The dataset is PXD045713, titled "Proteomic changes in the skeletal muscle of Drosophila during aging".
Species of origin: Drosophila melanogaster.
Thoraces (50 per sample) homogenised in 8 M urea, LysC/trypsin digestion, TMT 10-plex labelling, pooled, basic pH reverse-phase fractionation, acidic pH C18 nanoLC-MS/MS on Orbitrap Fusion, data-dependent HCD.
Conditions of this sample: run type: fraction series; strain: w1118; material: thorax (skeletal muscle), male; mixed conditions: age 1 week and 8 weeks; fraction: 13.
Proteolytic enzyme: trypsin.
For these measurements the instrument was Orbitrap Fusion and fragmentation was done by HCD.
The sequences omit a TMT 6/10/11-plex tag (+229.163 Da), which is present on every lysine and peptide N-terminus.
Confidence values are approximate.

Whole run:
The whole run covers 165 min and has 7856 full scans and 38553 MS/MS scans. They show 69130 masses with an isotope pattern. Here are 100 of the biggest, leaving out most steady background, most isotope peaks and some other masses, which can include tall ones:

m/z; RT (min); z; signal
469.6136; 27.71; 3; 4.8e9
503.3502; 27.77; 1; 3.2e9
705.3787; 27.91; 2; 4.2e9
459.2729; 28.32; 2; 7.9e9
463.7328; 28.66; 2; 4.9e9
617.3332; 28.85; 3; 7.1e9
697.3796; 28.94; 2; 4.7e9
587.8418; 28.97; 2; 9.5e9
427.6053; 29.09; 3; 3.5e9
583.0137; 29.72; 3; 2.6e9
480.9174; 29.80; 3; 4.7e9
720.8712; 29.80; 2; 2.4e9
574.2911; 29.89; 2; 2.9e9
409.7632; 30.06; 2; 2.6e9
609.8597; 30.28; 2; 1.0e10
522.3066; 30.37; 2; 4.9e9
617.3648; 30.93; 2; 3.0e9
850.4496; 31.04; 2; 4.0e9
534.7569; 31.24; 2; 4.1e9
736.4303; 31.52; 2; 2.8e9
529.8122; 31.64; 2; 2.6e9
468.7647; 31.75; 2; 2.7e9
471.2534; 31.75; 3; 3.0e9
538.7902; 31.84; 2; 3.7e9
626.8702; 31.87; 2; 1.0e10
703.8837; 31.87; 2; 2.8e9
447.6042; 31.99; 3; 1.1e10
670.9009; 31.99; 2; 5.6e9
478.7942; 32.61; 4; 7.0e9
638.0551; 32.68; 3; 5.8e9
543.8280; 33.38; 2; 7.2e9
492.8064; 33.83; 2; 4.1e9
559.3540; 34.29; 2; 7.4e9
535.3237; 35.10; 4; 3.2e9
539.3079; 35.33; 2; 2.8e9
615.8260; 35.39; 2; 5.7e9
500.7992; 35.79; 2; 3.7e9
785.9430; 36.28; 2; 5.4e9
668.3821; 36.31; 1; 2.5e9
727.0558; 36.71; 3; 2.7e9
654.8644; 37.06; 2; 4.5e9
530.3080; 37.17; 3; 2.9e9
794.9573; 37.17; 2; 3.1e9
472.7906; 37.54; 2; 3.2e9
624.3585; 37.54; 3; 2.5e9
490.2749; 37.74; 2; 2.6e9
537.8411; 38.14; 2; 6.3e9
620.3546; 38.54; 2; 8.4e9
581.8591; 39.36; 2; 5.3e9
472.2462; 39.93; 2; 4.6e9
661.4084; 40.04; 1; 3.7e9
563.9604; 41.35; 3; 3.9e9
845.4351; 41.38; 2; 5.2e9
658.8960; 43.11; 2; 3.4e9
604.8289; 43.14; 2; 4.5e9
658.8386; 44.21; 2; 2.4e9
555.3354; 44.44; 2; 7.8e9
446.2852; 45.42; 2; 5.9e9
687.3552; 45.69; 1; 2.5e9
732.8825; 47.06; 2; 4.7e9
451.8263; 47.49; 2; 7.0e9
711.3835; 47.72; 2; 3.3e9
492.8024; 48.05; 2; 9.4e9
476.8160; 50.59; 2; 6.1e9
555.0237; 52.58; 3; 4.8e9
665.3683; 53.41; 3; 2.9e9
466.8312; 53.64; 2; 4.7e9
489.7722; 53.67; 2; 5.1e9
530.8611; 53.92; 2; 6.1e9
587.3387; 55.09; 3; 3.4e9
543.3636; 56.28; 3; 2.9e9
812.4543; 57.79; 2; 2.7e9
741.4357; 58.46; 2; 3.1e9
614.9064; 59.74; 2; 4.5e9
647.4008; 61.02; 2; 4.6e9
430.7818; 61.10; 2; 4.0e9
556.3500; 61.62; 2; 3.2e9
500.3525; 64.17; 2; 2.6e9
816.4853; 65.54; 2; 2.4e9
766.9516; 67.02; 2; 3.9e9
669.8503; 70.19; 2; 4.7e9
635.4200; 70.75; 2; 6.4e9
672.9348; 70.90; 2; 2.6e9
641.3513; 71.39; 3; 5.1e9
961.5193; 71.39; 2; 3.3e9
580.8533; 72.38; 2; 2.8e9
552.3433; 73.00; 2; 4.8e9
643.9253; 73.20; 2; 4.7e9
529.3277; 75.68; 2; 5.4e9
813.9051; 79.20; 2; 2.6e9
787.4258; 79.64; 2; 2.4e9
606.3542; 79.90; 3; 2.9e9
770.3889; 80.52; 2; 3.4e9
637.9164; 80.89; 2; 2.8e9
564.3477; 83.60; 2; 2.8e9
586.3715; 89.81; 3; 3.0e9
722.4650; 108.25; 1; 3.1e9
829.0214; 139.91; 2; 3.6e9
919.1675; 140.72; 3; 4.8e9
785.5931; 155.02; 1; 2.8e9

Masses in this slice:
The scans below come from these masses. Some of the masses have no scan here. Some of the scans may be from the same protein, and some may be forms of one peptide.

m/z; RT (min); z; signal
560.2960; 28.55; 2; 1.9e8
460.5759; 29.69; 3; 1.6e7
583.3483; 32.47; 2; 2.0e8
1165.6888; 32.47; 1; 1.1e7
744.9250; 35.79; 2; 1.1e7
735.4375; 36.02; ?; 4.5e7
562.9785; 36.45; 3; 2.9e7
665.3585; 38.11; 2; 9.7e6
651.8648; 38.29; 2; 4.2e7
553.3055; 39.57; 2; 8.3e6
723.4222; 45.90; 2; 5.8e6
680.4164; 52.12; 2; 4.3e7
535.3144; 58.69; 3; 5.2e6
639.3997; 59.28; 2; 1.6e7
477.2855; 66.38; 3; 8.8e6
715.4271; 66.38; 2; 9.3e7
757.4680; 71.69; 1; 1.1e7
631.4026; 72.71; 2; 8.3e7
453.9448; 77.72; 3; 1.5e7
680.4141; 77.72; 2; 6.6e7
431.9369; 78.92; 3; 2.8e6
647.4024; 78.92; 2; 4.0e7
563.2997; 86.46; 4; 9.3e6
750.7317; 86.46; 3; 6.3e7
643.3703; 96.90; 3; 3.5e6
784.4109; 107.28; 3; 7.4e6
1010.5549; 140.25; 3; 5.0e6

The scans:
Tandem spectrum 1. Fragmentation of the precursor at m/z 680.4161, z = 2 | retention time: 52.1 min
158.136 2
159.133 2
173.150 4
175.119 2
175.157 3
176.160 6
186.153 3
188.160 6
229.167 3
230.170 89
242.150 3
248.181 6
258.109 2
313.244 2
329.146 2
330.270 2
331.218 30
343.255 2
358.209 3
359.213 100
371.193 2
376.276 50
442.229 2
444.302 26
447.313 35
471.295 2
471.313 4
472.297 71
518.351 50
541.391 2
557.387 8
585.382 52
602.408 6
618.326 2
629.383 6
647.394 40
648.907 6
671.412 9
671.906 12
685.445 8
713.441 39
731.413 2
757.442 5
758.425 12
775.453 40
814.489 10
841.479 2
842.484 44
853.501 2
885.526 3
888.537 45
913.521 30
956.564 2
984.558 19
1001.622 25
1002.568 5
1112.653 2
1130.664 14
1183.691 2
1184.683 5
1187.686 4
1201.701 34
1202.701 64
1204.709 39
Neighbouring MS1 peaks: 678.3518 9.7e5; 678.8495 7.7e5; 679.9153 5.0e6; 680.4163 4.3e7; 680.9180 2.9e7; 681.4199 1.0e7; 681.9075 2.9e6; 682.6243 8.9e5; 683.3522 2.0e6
Fragment assignments: y(1) +K at 376.276, y(2) +A at 447.313, y(3) +A at 518.351, y(4) +E at 647.394, y(5) +Q at 775.453, y(6) +L at 888.537, y(7) +I at 1001.622, b(1) +E at 359.213, b(2) +I at 472.297, b(3) +L at 585.382, b(4) +Q at 713.441, b(5) +E at 842.484, b(6) +A at 913.521, b(7) +A at 984.558, y(4)-18 at 629.383, y(5)-18 at 757.442, y(5)-17 at 758.425, a(1) at 331.218, a(2) at 444.302, a(3) at 557.387, a(4) at 685.445, a(5) at 814.489, a(6) at 885.526, a(7) at 956.564, parent-18^2 at 671.412, parent-17^2 at 671.906, LQ internal at 242.150, QE internal at 258.109, QEA internal at 329.146, LQE internal at 371.193, LQEA internal at 442.229, whole tag at 230.170
Sequences that fit:
#1 EILQEAAK | almost certain

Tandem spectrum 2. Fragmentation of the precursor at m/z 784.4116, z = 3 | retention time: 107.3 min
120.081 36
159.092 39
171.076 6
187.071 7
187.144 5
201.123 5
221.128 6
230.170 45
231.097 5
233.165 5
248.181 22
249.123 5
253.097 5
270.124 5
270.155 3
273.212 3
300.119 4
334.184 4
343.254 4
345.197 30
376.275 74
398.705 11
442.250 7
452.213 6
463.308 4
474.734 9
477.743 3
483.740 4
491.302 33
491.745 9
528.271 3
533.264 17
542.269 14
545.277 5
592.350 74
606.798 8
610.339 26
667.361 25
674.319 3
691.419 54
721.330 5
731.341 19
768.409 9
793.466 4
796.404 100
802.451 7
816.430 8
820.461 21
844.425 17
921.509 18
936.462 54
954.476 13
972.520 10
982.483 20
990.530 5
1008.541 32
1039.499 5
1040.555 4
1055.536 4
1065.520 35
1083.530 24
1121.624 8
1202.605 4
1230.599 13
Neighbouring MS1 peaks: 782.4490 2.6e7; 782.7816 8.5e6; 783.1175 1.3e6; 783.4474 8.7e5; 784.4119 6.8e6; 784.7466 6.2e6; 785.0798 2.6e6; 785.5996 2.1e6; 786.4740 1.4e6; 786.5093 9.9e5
Fragment assignments: y(1) +K at 376.275, y(2) +D at 491.302, y(3) +T at 592.350, y(4) +V at 691.419, y(5) +E at 820.461, y(6) +T at 921.509, y(7) +S at 1008.541, y(8) +L at 1121.624, b(1) +D at 345.197, b(2) +P at 442.250, b(4) +PA at 610.339, b(5) +G at 667.361, b(6) +E at 796.404, b(7) +W at 982.483, b(8) +T at 1083.530, b(9) +F at 1230.599, y(5)-18 at 802.451, y(7)-18 at 990.530, b(8)-18 at 1065.520, a(6) at 768.409, a(8) at 1055.536, a(9) at 1202.605, GE internal at 187.071, LS internal at 201.123, TF-28 internal at 221.128, TE internal at 231.097, TF internal at 249.123, PPAGE internal at 452.213, imm(F) at 120.081, imm(W) at 159.092, whole tag at 230.170
Sequences that fit:
#1 DPPAGEWTFLSTEVTDK | almost certain

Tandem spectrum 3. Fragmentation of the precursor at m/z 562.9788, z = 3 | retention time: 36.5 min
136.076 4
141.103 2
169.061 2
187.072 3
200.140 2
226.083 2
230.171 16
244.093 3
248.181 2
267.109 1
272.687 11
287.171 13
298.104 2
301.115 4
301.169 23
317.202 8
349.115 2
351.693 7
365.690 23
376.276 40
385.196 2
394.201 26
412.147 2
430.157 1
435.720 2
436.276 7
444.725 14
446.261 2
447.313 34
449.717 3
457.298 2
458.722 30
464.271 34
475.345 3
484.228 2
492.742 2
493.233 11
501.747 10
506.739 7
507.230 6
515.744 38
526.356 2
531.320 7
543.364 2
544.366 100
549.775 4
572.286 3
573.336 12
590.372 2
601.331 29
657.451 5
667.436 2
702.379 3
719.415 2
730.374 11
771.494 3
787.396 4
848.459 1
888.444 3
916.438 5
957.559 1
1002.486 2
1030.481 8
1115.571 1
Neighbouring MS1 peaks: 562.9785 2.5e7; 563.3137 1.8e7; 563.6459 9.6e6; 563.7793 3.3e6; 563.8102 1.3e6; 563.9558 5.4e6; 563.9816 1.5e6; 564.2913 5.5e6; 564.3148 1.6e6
Fragment assignments: y(1) +K at 376.276, y(2) +A at 447.313, y(3) +P at 544.366, y(3)^2 at 272.687, y(4) +L at 657.451, y(5) +N at 771.494, y(7) +GE at 957.559, b(1) +S at 317.202, b(2) +F at 464.271, b(3) +H at 601.331, b(3)^2 at 301.169, b(4) +E at 730.374, b(4)^2 at 365.690, b(5) +G at 787.396, b(5)^2 at 394.201, b(6) +E at 916.438, b(6)^2 at 458.722, b(7) +N at 1030.481, b(7)^2 at 515.744, b(8)^2 +L at 572.286, y(3)-18 at 526.356, b(2)-18 at 446.261, b(5)-18^2 at 385.196, b(6)-18^2 at 449.717, b(7)-18^2 at 506.739, b(7)-17^2 at 507.230, a(2) at 436.276, a(3) at 573.336, a(4) at 702.379, a(6) at 888.444, a(7) at 1002.486, EG-18 internal at 169.061, EG internal at 187.072, EN-18 internal at 226.083, EN internal at 244.093, HE internal at 267.109, GEN internal at 301.115, EGEN internal at 430.157, whole tag at 230.171
Sequences that fit:
#1 SFHEGENLPAK | almost certain

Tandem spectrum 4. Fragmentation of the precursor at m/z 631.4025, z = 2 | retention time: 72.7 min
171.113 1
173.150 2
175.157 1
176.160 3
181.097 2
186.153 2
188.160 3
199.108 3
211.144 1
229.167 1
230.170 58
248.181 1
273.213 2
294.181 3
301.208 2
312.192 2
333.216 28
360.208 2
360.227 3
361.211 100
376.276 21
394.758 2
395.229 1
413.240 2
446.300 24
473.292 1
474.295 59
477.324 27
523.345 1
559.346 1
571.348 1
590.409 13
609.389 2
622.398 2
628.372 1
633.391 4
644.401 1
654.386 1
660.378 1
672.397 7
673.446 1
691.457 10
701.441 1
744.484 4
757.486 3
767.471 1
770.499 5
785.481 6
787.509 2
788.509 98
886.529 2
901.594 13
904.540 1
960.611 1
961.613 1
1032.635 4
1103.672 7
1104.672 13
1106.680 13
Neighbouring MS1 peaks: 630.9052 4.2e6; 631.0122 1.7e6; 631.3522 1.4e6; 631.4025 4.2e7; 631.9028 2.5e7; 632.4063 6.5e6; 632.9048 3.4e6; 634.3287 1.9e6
Fragment assignments: y(1) +K at 376.276, y(2) +T at 477.324, y(3) +I at 590.409, y(4) +T at 691.457, y(5) +P at 788.509, y(5)^2 at 394.758, y(6) +I at 901.594, b(1) +M at 361.211, b(2) +I at 474.295, b(3) +P at 571.348, b(4) +T at 672.397, b(5) +I at 785.481, b(6) +T at 886.529, y(4)-18 at 673.446, y(5)-18 at 770.499, b(4)-18 at 654.386, b(5)-18 at 767.471, a(1) at 333.216, a(2) at 446.300, a(4) at 644.401, a(5) at 757.486, parent-18^2 at 622.398, PT-28 internal at 171.113, PT-18 internal at 181.097, PT internal at 199.108, IP internal at 211.144, IPT-18 internal at 294.181, IPT internal at 312.192, PTIT internal at 413.240, whole tag at 230.170
Sequences that fit:
#1 MIPTITK | almost certain

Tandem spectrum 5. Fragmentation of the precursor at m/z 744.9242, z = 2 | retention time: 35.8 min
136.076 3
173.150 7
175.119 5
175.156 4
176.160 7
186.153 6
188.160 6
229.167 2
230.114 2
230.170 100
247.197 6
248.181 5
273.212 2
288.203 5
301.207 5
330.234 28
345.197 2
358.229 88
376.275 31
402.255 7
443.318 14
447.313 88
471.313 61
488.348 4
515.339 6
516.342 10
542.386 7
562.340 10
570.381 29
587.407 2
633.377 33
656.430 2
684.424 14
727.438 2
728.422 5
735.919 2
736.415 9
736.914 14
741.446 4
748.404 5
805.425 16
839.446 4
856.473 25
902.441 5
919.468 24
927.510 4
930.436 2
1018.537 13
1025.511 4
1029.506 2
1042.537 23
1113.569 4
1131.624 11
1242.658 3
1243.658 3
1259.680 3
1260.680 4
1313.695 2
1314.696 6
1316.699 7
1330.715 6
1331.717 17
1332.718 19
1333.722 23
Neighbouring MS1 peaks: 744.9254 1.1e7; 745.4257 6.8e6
Fragment assignments: y(1) +K at 376.275, y(2) +A at 447.313, y(3) +D at 562.340, y(4) +A at 633.377, y(5) +D at 748.404, y(6) +G at 805.425, y(7) +N at 919.468, y(8) +V at 1018.537, y(9) +L at 1131.624, b(1) +Q at 358.229, b(2) +L at 471.313, b(3) +V at 570.381, b(4) +N at 684.424, b(5) +G at 741.446, b(6) +D at 856.473, b(7) +A at 927.510, b(8) +D at 1042.537, b(9) +A at 1113.569, y(7)-17 at 902.441, b(6)-17 at 839.446, b(8)-17 at 1025.511, a(1) at 330.234, a(2) at 443.318, a(3) at 542.386, a(4) at 656.430, parent-18^2 at 735.919, parent-17^2 at 736.415, whole tag at 230.170, parent-17^2 13C at 736.914
Sequences that fit:
#1 QLVNGDADAK | almost certain

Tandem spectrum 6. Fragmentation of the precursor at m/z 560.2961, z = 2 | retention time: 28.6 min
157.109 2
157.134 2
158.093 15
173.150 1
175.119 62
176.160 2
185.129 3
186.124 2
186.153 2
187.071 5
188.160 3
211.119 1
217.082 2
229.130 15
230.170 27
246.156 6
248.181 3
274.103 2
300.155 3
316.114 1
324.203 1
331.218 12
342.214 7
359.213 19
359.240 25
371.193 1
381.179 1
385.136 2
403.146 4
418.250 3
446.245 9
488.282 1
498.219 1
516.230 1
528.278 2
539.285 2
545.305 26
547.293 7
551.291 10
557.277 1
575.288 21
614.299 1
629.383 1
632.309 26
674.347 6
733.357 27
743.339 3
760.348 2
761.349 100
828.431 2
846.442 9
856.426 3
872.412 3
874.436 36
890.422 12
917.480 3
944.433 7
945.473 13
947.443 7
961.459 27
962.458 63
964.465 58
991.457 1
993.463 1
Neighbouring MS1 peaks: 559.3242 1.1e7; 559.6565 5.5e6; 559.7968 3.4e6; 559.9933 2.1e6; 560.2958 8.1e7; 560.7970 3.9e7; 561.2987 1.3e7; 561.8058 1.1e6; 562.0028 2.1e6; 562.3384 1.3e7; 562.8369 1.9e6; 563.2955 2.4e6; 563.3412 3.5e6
Fragment assignments: y(1) +R at 175.119, y(2) +A at 246.156, y(3) +L at 359.240, y(4) +E at 488.282, y(5) +G at 545.305, y(6) +E at 674.347, b(1) +E at 359.213, b(2) +S at 446.245, b(3) +E at 575.288, b(4) +G at 632.309, b(5) +E at 761.349, b(6) +L at 874.436, b(7) +A at 945.473, y(1)-18 at 157.109, y(1)-17 at 158.093, y(2)-17 at 229.130, y(3)-17 at 342.214, y(5)-17 at 528.278, b(3)-18 at 557.277, b(4)-18 at 614.299, b(5)-18 at 743.339, b(6)-18 at 856.426, a(1) at 331.218, a(2) at 418.250, a(3) at 547.293, a(5) at 733.357, a(6) at 846.442, a(7) at 917.480, parent-18^2 at 551.291, LA-28 internal at 157.134, LA internal at 185.129, EG internal at 187.071, SE internal at 217.082, SEG internal at 274.103, GEL internal at 300.155, EGE internal at 316.114, GELA internal at 371.193, SEGE internal at 403.146, whole tag at 230.170
Sequences that fit:
#1 ESEGELAR | almost certain

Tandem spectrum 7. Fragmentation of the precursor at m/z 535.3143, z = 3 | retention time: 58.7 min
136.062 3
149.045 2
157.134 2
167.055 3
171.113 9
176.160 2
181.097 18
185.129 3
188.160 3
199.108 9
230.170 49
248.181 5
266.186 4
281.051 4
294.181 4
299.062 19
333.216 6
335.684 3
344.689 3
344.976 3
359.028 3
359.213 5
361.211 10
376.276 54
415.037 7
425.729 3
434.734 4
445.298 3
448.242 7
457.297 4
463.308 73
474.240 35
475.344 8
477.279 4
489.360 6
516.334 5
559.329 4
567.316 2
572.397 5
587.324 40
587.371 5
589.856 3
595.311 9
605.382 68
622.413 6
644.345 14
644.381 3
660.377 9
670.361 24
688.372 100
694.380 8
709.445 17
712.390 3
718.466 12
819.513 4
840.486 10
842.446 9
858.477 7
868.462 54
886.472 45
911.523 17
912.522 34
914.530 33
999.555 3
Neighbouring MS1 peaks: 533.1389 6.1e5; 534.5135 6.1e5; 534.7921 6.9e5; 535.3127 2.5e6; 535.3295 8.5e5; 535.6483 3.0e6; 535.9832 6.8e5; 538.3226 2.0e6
Fragment assignments: y(1) +K at 376.276, y(2) +S at 463.308, y(4) +AA at 605.382, y(5) +I at 718.466, y(6) +T at 819.513, b(1) +E at 359.213, b(2) +D at 474.240, b(3) +L at 587.324, b(4) +T at 688.372, b(6) +PT at 886.472, b(7) +I at 999.555, y(2)-18 at 445.298, y(3)-18 at 516.334, y(4)-18 at 587.371, b(4)-18 at 670.361, b(6)-18 at 868.462, a(3) at 559.329, a(4) at 660.377, a(6) at 858.477, IA-28 internal at 157.134, TP-28 internal at 171.113, TP-18 internal at 181.097, IA internal at 185.129, TP internal at 199.108, whole tag at 230.170
Sequences that fit:
#1 EDLTPTIAASK | almost certain

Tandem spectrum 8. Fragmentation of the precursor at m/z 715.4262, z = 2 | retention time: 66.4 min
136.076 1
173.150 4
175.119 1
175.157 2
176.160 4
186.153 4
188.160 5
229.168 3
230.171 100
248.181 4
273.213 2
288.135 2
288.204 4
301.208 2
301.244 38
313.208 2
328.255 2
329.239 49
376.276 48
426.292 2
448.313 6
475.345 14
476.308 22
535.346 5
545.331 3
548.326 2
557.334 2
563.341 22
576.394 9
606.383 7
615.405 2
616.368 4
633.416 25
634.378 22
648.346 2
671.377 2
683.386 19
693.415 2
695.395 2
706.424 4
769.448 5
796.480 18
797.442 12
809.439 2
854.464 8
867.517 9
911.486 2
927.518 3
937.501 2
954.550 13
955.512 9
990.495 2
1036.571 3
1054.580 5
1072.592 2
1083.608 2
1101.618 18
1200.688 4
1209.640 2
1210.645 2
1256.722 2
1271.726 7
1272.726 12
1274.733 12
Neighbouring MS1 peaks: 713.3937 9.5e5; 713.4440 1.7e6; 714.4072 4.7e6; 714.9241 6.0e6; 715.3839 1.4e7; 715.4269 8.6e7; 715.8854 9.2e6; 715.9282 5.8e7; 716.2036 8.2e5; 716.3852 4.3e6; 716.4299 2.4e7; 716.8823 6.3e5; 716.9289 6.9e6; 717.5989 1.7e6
Fragment assignments: y(1) +K at 376.276, y(2) +V at 475.345, y(3) +T at 576.394, y(4) +G at 633.416, y(5) +Y at 796.480, y(6) +A at 867.517, y(7) +S at 954.550, y(8) +F at 1101.618, b(1) +V at 329.239, b(2) +F at 476.308, b(3) +S at 563.341, b(4) +A at 634.378, b(5) +Y at 797.442, b(6) +G at 854.464, b(7) +T at 955.512, b(8) +V at 1054.580, y(4)-18 at 615.405, y(8)-18 at 1083.608, b(3)-18 at 545.331, b(4)-18 at 616.368, b(7)-18 at 937.501, b(8)-18 at 1036.571, a(1) at 301.244, a(2) at 448.313, a(3) at 535.346, a(4) at 606.383, a(5) at 769.448, a(7) at 927.518, parent-18^2 at 706.424, imm(Y) at 136.076, whole tag at 230.171
Sequences that fit:
#1 VFSAYGTVK | almost certain

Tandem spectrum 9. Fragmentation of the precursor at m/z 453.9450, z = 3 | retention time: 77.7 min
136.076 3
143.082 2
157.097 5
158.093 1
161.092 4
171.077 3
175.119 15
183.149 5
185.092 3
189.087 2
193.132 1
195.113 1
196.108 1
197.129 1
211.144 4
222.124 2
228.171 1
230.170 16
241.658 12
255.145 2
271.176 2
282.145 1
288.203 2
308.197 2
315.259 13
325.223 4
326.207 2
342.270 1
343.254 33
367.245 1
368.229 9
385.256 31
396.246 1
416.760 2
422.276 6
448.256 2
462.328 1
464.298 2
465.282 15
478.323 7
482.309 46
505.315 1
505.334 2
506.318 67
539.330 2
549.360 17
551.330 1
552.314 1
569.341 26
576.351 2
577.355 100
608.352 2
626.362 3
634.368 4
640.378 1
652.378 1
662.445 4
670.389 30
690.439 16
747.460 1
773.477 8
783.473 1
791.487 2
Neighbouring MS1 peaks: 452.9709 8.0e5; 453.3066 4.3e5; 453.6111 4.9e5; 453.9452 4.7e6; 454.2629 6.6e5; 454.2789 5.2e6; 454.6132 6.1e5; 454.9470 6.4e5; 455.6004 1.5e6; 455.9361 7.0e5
Fragment assignments: y(1) +R at 175.119, y(2) +I at 288.203, y(3) +P at 385.256, y(3)^2 at 193.132, y(4) +P at 482.309, y(4)^2 at 241.658, y(5) +S at 569.341, y(6) +T at 670.389, y(7) +I at 783.473, b(1) +I at 343.254, b(2) +Y at 506.318, b(3) +A at 577.355, b(4) +I at 690.439, b(5) +T at 791.487, y(1)-17 at 158.093, y(2)-17 at 271.176, y(3)-18 at 367.245, y(3)-17 at 368.229, y(4)-18 at 464.298, y(4)-17 at 465.282, y(5)-18 at 551.330, y(5)-17 at 552.314, y(6)-18 at 652.378, b(5)-18 at 773.477, a(1) at 315.259, a(2) at 478.323, a(3) at 549.360, a(4) at 662.445, SP-28 internal at 157.097, TS-28 internal at 161.092, TS-18 internal at 171.077, PI-28 internal at 183.149, SP internal at 185.092, TS internal at 189.087, PP internal at 195.113, PI internal at 211.144, SPP internal at 282.145, PPI internal at 308.197, imm(Y) at 136.076, whole tag at 230.170
Sequences that fit:
#1 IYAITSPPIR | almost certain

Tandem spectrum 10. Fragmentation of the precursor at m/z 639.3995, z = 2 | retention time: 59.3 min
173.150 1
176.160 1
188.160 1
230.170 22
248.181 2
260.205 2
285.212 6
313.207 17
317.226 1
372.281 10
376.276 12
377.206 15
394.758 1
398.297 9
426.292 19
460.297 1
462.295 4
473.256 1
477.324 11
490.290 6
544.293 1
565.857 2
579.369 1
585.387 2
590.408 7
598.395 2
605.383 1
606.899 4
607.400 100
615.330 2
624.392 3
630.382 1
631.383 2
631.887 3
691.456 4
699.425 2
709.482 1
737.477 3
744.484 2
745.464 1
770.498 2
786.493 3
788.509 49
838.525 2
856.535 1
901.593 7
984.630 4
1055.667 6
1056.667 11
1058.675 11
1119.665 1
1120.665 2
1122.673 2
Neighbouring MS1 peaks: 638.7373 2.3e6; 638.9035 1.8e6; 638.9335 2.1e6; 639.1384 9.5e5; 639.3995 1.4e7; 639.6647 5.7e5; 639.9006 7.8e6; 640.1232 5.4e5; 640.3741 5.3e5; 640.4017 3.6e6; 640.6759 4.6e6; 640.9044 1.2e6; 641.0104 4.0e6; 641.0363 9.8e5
Compared with scan 4, the neutral mass is about 15.99 Da heavier. The peaks in common include that scan's y(1), y(2), y(3), y(4), y(5), y(5)^2 and y(6). Shifted by that mass: scan 4's b(1) to 377.206, b(2) to 490.290.
Fragment assignments: y(1) +K at 376.276, y(2) +T at 477.324, y(3) +I at 590.408, y(4) +T at 691.456, y(5) +P at 788.509, y(5)^2 at 394.758, y(6) +I at 901.593, b(1) +M[Oxidation] at 377.206, b(2) +I at 490.290, y(2)-17 at 460.297, y(5)-18 at 770.498, b(2)-64 at 426.292, b(4)-64 at 624.392, b(5)-64 at 737.477, b(6)-64 at 838.525, a(2) at 462.295, parent-64^2 at 607.400, whole tag at 230.170
Sequences that fit:
#1 M[Oxidation]IPTITK | almost certain

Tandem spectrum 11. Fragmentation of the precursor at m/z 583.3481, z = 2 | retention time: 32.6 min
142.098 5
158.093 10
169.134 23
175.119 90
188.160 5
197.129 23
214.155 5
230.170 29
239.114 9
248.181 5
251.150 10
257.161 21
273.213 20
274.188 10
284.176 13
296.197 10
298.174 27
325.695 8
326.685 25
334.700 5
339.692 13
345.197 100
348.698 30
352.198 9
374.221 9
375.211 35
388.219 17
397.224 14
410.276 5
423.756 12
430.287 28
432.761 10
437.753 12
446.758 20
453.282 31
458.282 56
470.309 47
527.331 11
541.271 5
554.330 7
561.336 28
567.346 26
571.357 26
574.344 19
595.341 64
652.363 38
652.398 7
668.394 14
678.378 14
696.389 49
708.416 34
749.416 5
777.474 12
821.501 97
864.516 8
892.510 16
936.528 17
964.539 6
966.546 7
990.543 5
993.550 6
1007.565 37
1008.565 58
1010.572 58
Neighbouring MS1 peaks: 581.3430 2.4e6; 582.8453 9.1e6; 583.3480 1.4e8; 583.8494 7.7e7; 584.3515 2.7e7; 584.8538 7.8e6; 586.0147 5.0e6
Fragment assignments: y(1) +R at 175.119, y(2) +V at 274.188, y(4) +PV at 470.309, y(5) +T at 571.357, y(6) +H at 708.416, y(7) +L at 821.501, b(1) +D at 345.197, b(2) +L at 458.282, b(3) +H at 595.341, b(4) +T at 696.389, b(4)^2 at 348.698, b(5)^2 +P at 397.224, b(6) +V at 892.510, b(6)^2 at 446.758, y(1)-17 at 158.093, y(2)-17 at 257.161, y(4)-17 at 453.282, y(5)-17 at 554.330, b(4)-18 at 678.378, b(4)-18^2 at 339.692, b(5)-18^2 at 388.219, b(6)-18^2 at 437.753, a(2) at 430.287, a(3) at 567.346, a(4) at 668.394, a(6) at 864.516, parent-18^2 at 574.344, PV-28 internal at 169.134, PV internal at 197.129, HT internal at 239.114, LH internal at 251.150, PVV internal at 296.197, TPV internal at 298.174, LHT internal at 352.198, whole tag at 230.170
Sequences that fit:
#1 DLHTPVVR | almost certain

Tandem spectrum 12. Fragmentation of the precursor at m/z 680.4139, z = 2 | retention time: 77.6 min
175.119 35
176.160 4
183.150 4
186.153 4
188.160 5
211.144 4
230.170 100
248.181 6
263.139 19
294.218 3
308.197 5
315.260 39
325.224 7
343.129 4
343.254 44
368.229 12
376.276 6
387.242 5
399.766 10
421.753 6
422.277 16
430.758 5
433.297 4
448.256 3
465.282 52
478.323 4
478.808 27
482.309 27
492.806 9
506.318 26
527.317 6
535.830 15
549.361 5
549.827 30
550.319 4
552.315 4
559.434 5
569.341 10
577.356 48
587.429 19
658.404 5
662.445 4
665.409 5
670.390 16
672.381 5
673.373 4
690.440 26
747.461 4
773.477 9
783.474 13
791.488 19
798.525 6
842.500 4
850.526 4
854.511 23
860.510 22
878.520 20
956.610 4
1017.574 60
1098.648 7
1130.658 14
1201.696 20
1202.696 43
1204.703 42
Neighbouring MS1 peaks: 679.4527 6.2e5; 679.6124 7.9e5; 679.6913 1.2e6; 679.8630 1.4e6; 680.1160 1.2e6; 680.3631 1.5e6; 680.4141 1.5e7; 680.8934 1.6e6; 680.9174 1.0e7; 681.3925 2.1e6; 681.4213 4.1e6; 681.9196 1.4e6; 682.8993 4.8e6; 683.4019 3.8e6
Same neutral mass as scan 9, in a different charge state and at about the same time. Recurring here: that scan's b(3), b(4), b(5), y(1), y(4), y(5), y(6) and y(7).
Fragment assignments: y(1) +R at 175.119, y(4) +PPI at 482.309, y(5) +S at 569.341, y(6) +T at 670.390, y(7) +I at 783.474, y(8) +A at 854.511, y(9) +Y at 1017.574, b(1) +I at 343.254, b(2) +Y at 506.318, b(3) +A at 577.356, b(4) +I at 690.440, b(5) +T at 791.488, b(6) +S at 878.520, y(3)-17 at 368.229, y(4)-17 at 465.282, y(5)-17 at 552.315, b(5)-18 at 773.477, b(6)-18 at 860.510, a(1) at 315.260, a(2) at 478.323, a(3) at 549.361, a(4) at 662.445, a(6) at 850.526, PI-28 internal at 183.150, PI internal at 211.144, PPI internal at 308.197, whole tag at 230.170
Sequences that fit:
#1 IYAITSPPIR | almost certain

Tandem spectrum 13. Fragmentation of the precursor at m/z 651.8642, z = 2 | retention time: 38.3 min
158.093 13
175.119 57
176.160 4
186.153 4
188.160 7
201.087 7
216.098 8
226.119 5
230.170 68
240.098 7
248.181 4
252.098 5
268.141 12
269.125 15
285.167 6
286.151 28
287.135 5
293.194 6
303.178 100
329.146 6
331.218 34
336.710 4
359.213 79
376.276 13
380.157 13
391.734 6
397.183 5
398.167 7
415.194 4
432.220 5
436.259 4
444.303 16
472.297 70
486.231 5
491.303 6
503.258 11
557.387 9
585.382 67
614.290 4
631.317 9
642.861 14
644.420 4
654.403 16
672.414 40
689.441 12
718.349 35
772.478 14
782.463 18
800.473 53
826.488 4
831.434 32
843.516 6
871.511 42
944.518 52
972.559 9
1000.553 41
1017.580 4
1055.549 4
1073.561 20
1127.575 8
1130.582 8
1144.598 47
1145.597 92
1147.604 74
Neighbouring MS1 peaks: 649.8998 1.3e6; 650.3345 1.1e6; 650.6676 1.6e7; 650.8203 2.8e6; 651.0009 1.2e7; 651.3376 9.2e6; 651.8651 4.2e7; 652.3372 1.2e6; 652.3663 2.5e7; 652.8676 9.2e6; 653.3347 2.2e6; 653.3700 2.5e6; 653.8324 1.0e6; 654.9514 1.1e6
Fragment assignments: y(1) +R at 175.119, y(2) +Q at 303.178, y(3) +E at 432.220, y(4) +A at 503.258, y(5) +Q at 631.317, y(6) +S at 718.349, y(7) +L at 831.434, y(8) +L at 944.518, b(1) +E at 359.213, b(2) +L at 472.297, b(3) +L at 585.382, b(4) +S at 672.414, b(5) +Q at 800.473, b(6) +A at 871.511, b(7) +E at 1000.553, y(1)-17 at 158.093, y(2)-18 at 285.167, y(2)-17 at 286.151, y(3)-17 at 415.194, y(4)-17 at 486.231, y(5)-17 at 614.290, b(4)-18 at 654.403, b(5)-18 at 782.463, a(1) at 331.218, a(2) at 444.303, a(3) at 557.387, a(4) at 644.420, a(5) at 772.478, a(6) at 843.516, a(7) at 972.559, parent-18^2 at 642.861, AE internal at 201.087, SQ internal at 216.098, SQA-18 internal at 269.125, SQA internal at 287.135, QAE internal at 329.146, whole tag at 230.170
Sequences that fit:
#1 ELLSQAEQR | almost certain

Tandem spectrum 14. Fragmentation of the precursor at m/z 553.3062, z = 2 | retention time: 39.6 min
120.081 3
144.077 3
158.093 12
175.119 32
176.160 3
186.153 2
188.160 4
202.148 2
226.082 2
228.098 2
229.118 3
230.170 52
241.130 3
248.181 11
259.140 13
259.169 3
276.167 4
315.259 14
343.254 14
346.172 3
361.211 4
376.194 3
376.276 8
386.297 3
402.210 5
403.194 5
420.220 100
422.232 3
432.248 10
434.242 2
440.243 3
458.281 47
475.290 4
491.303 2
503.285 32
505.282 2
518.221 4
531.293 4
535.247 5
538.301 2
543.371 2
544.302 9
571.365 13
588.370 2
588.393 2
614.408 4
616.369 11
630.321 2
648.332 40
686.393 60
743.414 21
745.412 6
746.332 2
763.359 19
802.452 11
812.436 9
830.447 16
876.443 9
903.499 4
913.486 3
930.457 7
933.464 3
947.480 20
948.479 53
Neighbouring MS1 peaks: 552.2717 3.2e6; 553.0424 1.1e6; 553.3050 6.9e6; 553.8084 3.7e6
Fragment assignments: y(1) +R at 175.119, y(2) +T at 276.167, y(4) +GS at 420.220, y(5) +D at 535.247, y(6) +L at 648.332, y(7) +D at 763.359, b(1) +I at 343.254, b(2) +D at 458.281, b(3) +L at 571.365, b(4) +D at 686.393, b(5) +G at 743.414, b(6) +S at 830.447, y(1)-17 at 158.093, y(2)-17 at 259.140, y(3)-17 at 346.172, y(4)-18 at 402.210, y(4)-17 at 403.194, y(5)-17 at 518.221, y(6)-18 at 630.321, y(7)-17 at 746.332, b(6)-18 at 812.436, b(7)-18 at 913.486, a(1) at 315.259, a(3) at 543.371, a(6) at 802.452, parent-18^2 at 544.302, DL internal at 229.118, whole tag at 230.170
Sequences that fit:
#1 IDLDGSTR | almost certain

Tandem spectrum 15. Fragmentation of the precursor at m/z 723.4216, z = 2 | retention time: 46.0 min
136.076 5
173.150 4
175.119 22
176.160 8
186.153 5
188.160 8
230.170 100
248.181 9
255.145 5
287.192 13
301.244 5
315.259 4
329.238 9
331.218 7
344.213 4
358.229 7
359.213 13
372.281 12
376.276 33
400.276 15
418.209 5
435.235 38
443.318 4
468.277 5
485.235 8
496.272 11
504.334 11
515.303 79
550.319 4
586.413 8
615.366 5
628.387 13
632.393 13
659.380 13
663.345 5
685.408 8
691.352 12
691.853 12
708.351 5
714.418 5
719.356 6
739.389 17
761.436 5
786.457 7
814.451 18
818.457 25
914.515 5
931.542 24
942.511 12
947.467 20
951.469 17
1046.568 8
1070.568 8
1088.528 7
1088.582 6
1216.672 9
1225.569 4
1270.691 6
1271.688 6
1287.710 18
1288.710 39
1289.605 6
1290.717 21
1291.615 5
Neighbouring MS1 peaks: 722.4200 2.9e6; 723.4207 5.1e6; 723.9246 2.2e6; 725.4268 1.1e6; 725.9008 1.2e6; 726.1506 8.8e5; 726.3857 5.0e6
Fragment assignments: y(1) +K at 376.276, y(2) +Q at 504.334, y(3) +Q at 632.393, y(4) +E at 761.436, y(5) +G at 818.457, y(6) +I at 931.542, y(7) +D at 1046.568, b(1) +G at 287.192, b(2) +L at 400.276, b(3) +D at 515.303, b(4) +I at 628.387, b(5) +G at 685.408, b(6) +E at 814.451, b(7) +Q at 942.511, b(8) +Q at 1070.568, y(3)-17 at 615.366, y(6)-17 at 914.515, a(2) at 372.281, a(6) at 786.457, parent-18^2 at 714.418, whole tag at 230.170
Sequences that fit:
#1 GLDIGEQQK | almost certain

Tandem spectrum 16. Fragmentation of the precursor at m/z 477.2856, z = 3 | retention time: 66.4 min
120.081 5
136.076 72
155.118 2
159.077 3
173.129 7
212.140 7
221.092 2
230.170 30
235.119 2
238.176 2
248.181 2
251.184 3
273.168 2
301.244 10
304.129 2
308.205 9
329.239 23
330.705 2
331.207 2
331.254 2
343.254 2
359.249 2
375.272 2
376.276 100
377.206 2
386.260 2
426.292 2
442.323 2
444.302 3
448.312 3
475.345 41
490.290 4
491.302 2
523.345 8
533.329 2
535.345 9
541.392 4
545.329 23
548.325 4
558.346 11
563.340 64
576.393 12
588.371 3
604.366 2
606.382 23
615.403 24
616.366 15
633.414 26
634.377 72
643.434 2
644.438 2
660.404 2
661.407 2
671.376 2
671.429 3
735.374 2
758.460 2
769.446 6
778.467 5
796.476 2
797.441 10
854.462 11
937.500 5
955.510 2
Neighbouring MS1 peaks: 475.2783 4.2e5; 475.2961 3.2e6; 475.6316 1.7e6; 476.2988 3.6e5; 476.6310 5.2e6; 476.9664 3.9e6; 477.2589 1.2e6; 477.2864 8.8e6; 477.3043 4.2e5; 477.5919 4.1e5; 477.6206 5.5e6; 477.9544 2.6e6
The same neutral mass as scan 8, at another charge and at about the same time. The peaks in common include scan 8's b(5), b(6), b(7), y(1), y(2), y(3), y(4) and y(5).
Fragment assignments: y(1) +K at 376.276, y(2) +V at 475.345, y(2)^2 at 238.176, y(3) +T at 576.393, y(4) +G at 633.414, y(5) +Y at 796.476, b(1) +V at 329.239, b(3) +FS at 563.340, b(4) +A at 634.377, b(5) +Y at 797.441, b(6) +G at 854.462, b(7) +T at 955.510, y(1)-17 at 359.249, y(4)-18 at 615.403, y(4)-18^2 at 308.205, y(5)-18 at 778.467, b(3)-18 at 545.329, b(4)-18 at 616.366, b(7)-18 at 937.500, a(1) at 301.244, a(2) at 448.312, a(3) at 535.345, a(4) at 606.382, a(5) at 769.446, SA internal at 159.077, YG internal at 221.092, imm(F) at 120.081, imm(Y) at 136.076, whole tag at 230.170
Sequences that fit:
#1 VFSAYGTVK | almost certain

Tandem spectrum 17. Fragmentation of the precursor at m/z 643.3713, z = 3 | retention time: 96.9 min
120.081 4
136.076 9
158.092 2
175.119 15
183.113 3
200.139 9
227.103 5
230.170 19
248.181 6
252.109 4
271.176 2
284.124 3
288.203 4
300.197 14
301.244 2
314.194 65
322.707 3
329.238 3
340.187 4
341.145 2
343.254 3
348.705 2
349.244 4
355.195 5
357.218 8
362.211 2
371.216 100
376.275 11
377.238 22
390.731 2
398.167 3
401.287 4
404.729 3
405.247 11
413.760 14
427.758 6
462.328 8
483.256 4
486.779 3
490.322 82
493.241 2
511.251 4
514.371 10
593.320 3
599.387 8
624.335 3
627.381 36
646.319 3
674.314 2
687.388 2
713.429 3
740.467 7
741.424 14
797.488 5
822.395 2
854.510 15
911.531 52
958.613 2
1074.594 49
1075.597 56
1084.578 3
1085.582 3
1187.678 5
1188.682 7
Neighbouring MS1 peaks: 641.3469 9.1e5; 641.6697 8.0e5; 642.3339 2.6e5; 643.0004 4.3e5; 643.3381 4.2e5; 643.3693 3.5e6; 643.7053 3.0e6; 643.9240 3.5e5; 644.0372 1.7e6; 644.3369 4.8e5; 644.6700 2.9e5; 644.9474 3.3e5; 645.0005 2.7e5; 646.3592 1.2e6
Fragment assignments: y(1) +R at 175.119, y(2) +L at 288.203, y(3) +I at 401.287, y(4) +I at 514.371, y(6) +PE at 740.467, y(7) +G at 797.488, y(9) +GG at 911.531, y(11) +IY at 1187.678, b(1) +F at 377.238, b(2) +L at 490.322, b(3) +H at 627.381, b(3)^2 at 314.194, b(4) +N at 741.424, b(4)^2 at 371.216, b(5) +I at 854.510, b(5)^2 at 427.758, b(7) +YG at 1074.594, y(1)-17 at 158.092, y(2)-17 at 271.176, y(7)-17^2 at 390.731, b(4)-18^2 at 362.211, a(1) at 349.244, a(2) at 462.328, a(3) at 599.387, a(4) at 713.429, PE internal at 227.103, HN internal at 252.109, GPE internal at 284.124, PEI internal at 340.187, GGPE internal at 341.145, imm(F) at 120.081, imm(Y) at 136.076, whole tag at 230.170, b(7) 13C at 1075.597, y(11) 13C at 1188.682
Sequences that fit:
#1 FLHNIYGGGPEIILR | almost certain

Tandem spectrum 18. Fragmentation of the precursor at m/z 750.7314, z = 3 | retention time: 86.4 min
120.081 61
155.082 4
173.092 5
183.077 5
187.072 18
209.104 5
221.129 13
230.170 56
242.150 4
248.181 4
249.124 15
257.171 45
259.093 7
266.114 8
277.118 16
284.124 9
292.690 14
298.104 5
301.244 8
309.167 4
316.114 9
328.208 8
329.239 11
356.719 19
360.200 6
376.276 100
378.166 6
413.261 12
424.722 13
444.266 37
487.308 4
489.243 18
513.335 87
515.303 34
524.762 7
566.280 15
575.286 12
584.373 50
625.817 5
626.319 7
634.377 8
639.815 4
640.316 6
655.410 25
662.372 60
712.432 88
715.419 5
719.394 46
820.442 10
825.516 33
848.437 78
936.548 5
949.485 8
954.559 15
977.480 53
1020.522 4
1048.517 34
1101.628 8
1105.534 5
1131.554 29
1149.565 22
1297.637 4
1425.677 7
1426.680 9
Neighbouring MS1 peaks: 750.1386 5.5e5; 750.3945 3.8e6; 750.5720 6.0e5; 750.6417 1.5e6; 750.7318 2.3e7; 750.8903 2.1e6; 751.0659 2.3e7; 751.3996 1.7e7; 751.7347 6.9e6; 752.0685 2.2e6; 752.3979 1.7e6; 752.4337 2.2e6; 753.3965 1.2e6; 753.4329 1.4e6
Fragment assignments: y(1) +K at 376.276, y(2) +H at 513.335, y(2)^2 at 257.171, y(3) +A at 584.373, y(3)^2 at 292.690, y(4) +A at 655.410, y(4)^2 at 328.208, y(5) +G at 712.432, y(5)^2 at 356.719, y(6) +L at 825.516, y(6)^2 at 413.261, y(7) +E at 954.559, y(8) +F at 1101.628, b(1) +V at 329.239, b(2) +D at 444.266, b(3) +A at 515.303, b(4) +F at 662.372, b(5) +G at 719.394, b(6) +E at 848.437, b(7) +E at 977.480, b(8) +A at 1048.517, b(9) +T at 1149.565, b(11) +FE at 1425.677, y(7)-18 at 936.548, b(9)-18 at 1131.554, a(1) at 301.244, a(3) at 487.308, a(4) at 634.377, a(6) at 820.442, a(7) at 949.485, a(8) at 1020.522, AT-18 internal at 155.082, AT internal at 173.092, DA internal at 187.072, AH internal at 209.104, TF-28 internal at 221.129, LGA internal at 242.150, TF internal at 249.124, EE internal at 259.093, FE internal at 277.118, GEE-18 internal at 298.104, GEE internal at 316.114, TFE internal at 378.166, imm(F) at 120.081, whole tag at 230.170, b(11) 13C at 1426.680
Sequences that fit:
#1 VDAFGEEATFELGAAHK | almost certain

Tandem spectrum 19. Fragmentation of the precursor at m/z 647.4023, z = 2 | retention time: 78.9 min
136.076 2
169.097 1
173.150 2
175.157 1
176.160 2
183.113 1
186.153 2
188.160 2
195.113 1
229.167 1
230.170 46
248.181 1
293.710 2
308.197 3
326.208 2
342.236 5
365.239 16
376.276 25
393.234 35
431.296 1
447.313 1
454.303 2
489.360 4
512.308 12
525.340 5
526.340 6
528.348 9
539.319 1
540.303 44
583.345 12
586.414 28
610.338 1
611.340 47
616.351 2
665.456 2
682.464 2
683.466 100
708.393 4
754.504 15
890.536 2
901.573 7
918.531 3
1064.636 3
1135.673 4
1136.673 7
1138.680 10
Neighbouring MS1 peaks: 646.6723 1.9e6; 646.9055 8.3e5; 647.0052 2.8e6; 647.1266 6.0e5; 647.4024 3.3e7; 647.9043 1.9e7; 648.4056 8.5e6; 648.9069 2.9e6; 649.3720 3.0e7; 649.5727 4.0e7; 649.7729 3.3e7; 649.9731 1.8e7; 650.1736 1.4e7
Fragment assignments: y(1) +K at 376.276, y(2) +I at 489.360, y(3) +P at 586.414, y(4) +P at 683.466, y(4)^2 at 342.236, y(5) +A at 754.504, y(6) +F at 901.573, b(1) +Y at 393.234, b(2) +F at 540.303, b(3) +A at 611.340, b(4) +P at 708.393, b(6) +PI at 918.531, y(4)-18 at 665.456, a(1) at 365.239, a(2) at 512.308, a(3) at 583.345, a(6) at 890.536, AP internal at 169.097, PP internal at 195.113, PPI internal at 308.197, imm(Y) at 136.076, whole tag at 230.170
Sequences that fit:
#1 YFAPPIK | almost certain

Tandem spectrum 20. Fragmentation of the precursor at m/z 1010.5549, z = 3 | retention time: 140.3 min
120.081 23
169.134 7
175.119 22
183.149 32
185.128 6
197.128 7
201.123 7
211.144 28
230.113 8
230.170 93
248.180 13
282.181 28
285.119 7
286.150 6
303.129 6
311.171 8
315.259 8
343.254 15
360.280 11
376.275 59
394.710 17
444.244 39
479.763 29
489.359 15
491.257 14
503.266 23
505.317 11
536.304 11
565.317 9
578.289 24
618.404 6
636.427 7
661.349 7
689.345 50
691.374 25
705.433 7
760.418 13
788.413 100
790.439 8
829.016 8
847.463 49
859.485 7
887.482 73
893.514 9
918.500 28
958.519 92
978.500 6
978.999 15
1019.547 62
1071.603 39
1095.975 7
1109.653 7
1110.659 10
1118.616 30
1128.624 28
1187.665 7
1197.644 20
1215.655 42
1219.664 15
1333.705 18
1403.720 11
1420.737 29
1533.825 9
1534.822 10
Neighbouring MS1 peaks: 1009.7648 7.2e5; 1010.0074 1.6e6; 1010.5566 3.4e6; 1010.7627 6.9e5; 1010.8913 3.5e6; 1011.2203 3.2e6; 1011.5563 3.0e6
Fragment assignments: y(1) +R at 175.119, y(4) +STQ at 491.257, y(5) +S at 578.289, y(6) +I at 691.374, y(7) +V at 790.439, y(8) +G at 847.463, y(9) +A at 918.500, y(10) +T at 1019.547, y(11) +V at 1118.616, y(12) +T at 1219.664, y(13) +N at 1333.705, y(14) +S at 1420.737, y(15) +L at 1533.825, b(3) +SGE at 503.266, b(4) +W at 689.345, b(5) +V at 788.413, b(6) +V at 887.482, b(7) +A at 958.519, b(8) +L at 1071.603, b(9) +G at 1128.624, b(10) +S at 1215.655, y(2)-17 at 286.150, y(14)-17 at 1403.720, b(10)-18 at 1197.644, a(4) at 661.349, a(5) at 760.418, a(6) at 859.485, a(10) at 1187.665, PL-28 internal at 183.149, AL internal at 185.128, LS internal at 201.123, PL internal at 211.144, TQ internal at 230.113, PLA internal at 282.181, SNT-18 internal at 285.119, SNT internal at 303.129, whole tag at 230.170, y(15) 13C at 1534.822
Sequences that fit:
#1 SGEWVVALGSPLALSNTVTAGVISSTQR | almost certain

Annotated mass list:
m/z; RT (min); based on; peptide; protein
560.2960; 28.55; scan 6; ESEGELAR; CG45076
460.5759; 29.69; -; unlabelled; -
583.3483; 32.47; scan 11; DLHTPVVR; CG45076
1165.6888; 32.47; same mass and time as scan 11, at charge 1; DLHTPVVR; CG45076
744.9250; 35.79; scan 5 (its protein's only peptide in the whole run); QLVNGDADAK; Nrt (rests on one peptide)
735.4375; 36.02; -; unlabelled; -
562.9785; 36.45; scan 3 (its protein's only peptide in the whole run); SFHEGENLPAK; IP19903p (C6SV36) (rests on one peptide)
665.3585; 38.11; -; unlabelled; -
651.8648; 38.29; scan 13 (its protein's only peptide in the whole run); ELLSQAEQR; Uncharacterized protein, isoform A (Q9W039) (rests on one peptide)
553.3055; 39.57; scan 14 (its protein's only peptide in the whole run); IDLDGSTR; Uncharacterized protein (A1ZAX7) (rests on one peptide)
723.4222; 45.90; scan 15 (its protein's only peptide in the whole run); GLDIGEQQK; Snup (rests on one peptide)
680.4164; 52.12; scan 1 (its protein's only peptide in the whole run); EILQEAAK; pyridoxal 5'-phosphate synthase (Q9W3G8) (rests on one peptide)
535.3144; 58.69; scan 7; EDLTPTIAASK; HtrA2
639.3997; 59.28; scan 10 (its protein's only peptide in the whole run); M[Oxidation]IPTITK; Gclm (rests on one peptide)
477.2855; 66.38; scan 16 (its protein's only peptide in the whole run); VFSAYGTVK; bol (rests on one peptide)
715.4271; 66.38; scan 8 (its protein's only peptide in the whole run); VFSAYGTVK; bol (rests on one peptide)
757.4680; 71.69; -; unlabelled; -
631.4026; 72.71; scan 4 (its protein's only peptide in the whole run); MIPTITK; Gclm (rests on one peptide)
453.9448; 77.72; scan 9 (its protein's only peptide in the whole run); IYAITSPPIR; CRMP (rests on one peptide)
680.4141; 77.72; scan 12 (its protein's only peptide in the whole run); IYAITSPPIR; CRMP (rests on one peptide)
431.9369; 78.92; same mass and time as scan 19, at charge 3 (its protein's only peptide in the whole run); YFAPPIK; mRpL16 (rests on one peptide)
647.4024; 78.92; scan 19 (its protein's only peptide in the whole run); YFAPPIK; mRpL16 (rests on one peptide)
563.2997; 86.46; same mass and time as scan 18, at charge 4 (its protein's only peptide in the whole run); VDAFGEEATFELGAAHK; nop5 (rests on one peptide)
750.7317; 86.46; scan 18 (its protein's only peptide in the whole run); VDAFGEEATFELGAAHK; nop5 (rests on one peptide)
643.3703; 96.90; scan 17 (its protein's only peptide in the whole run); FLHNIYGGGPEIILR; Usp20-33 (rests on one peptide)
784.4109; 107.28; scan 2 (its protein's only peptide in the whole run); DPPAGEWTFLSTEVTDK; rdgB (rests on one peptide)
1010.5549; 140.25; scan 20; SGEWVVALGSPLALSNTVTAGVISSTQR; HtrA2

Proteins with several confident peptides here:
- Scans 6 and 11: 2 peptides of Uncharacterized protein CG45076 (CG45076, C0HK92). These scans cover residues 217-224 and 532-539 of its 619 residues.
- Scans 7 and 20: 2 peptides of Serine protease HTRA2, mitochondrial (HtrA2, Q9VFJ3). These scans cover residues 85-95 and 213-240 of its 422 residues.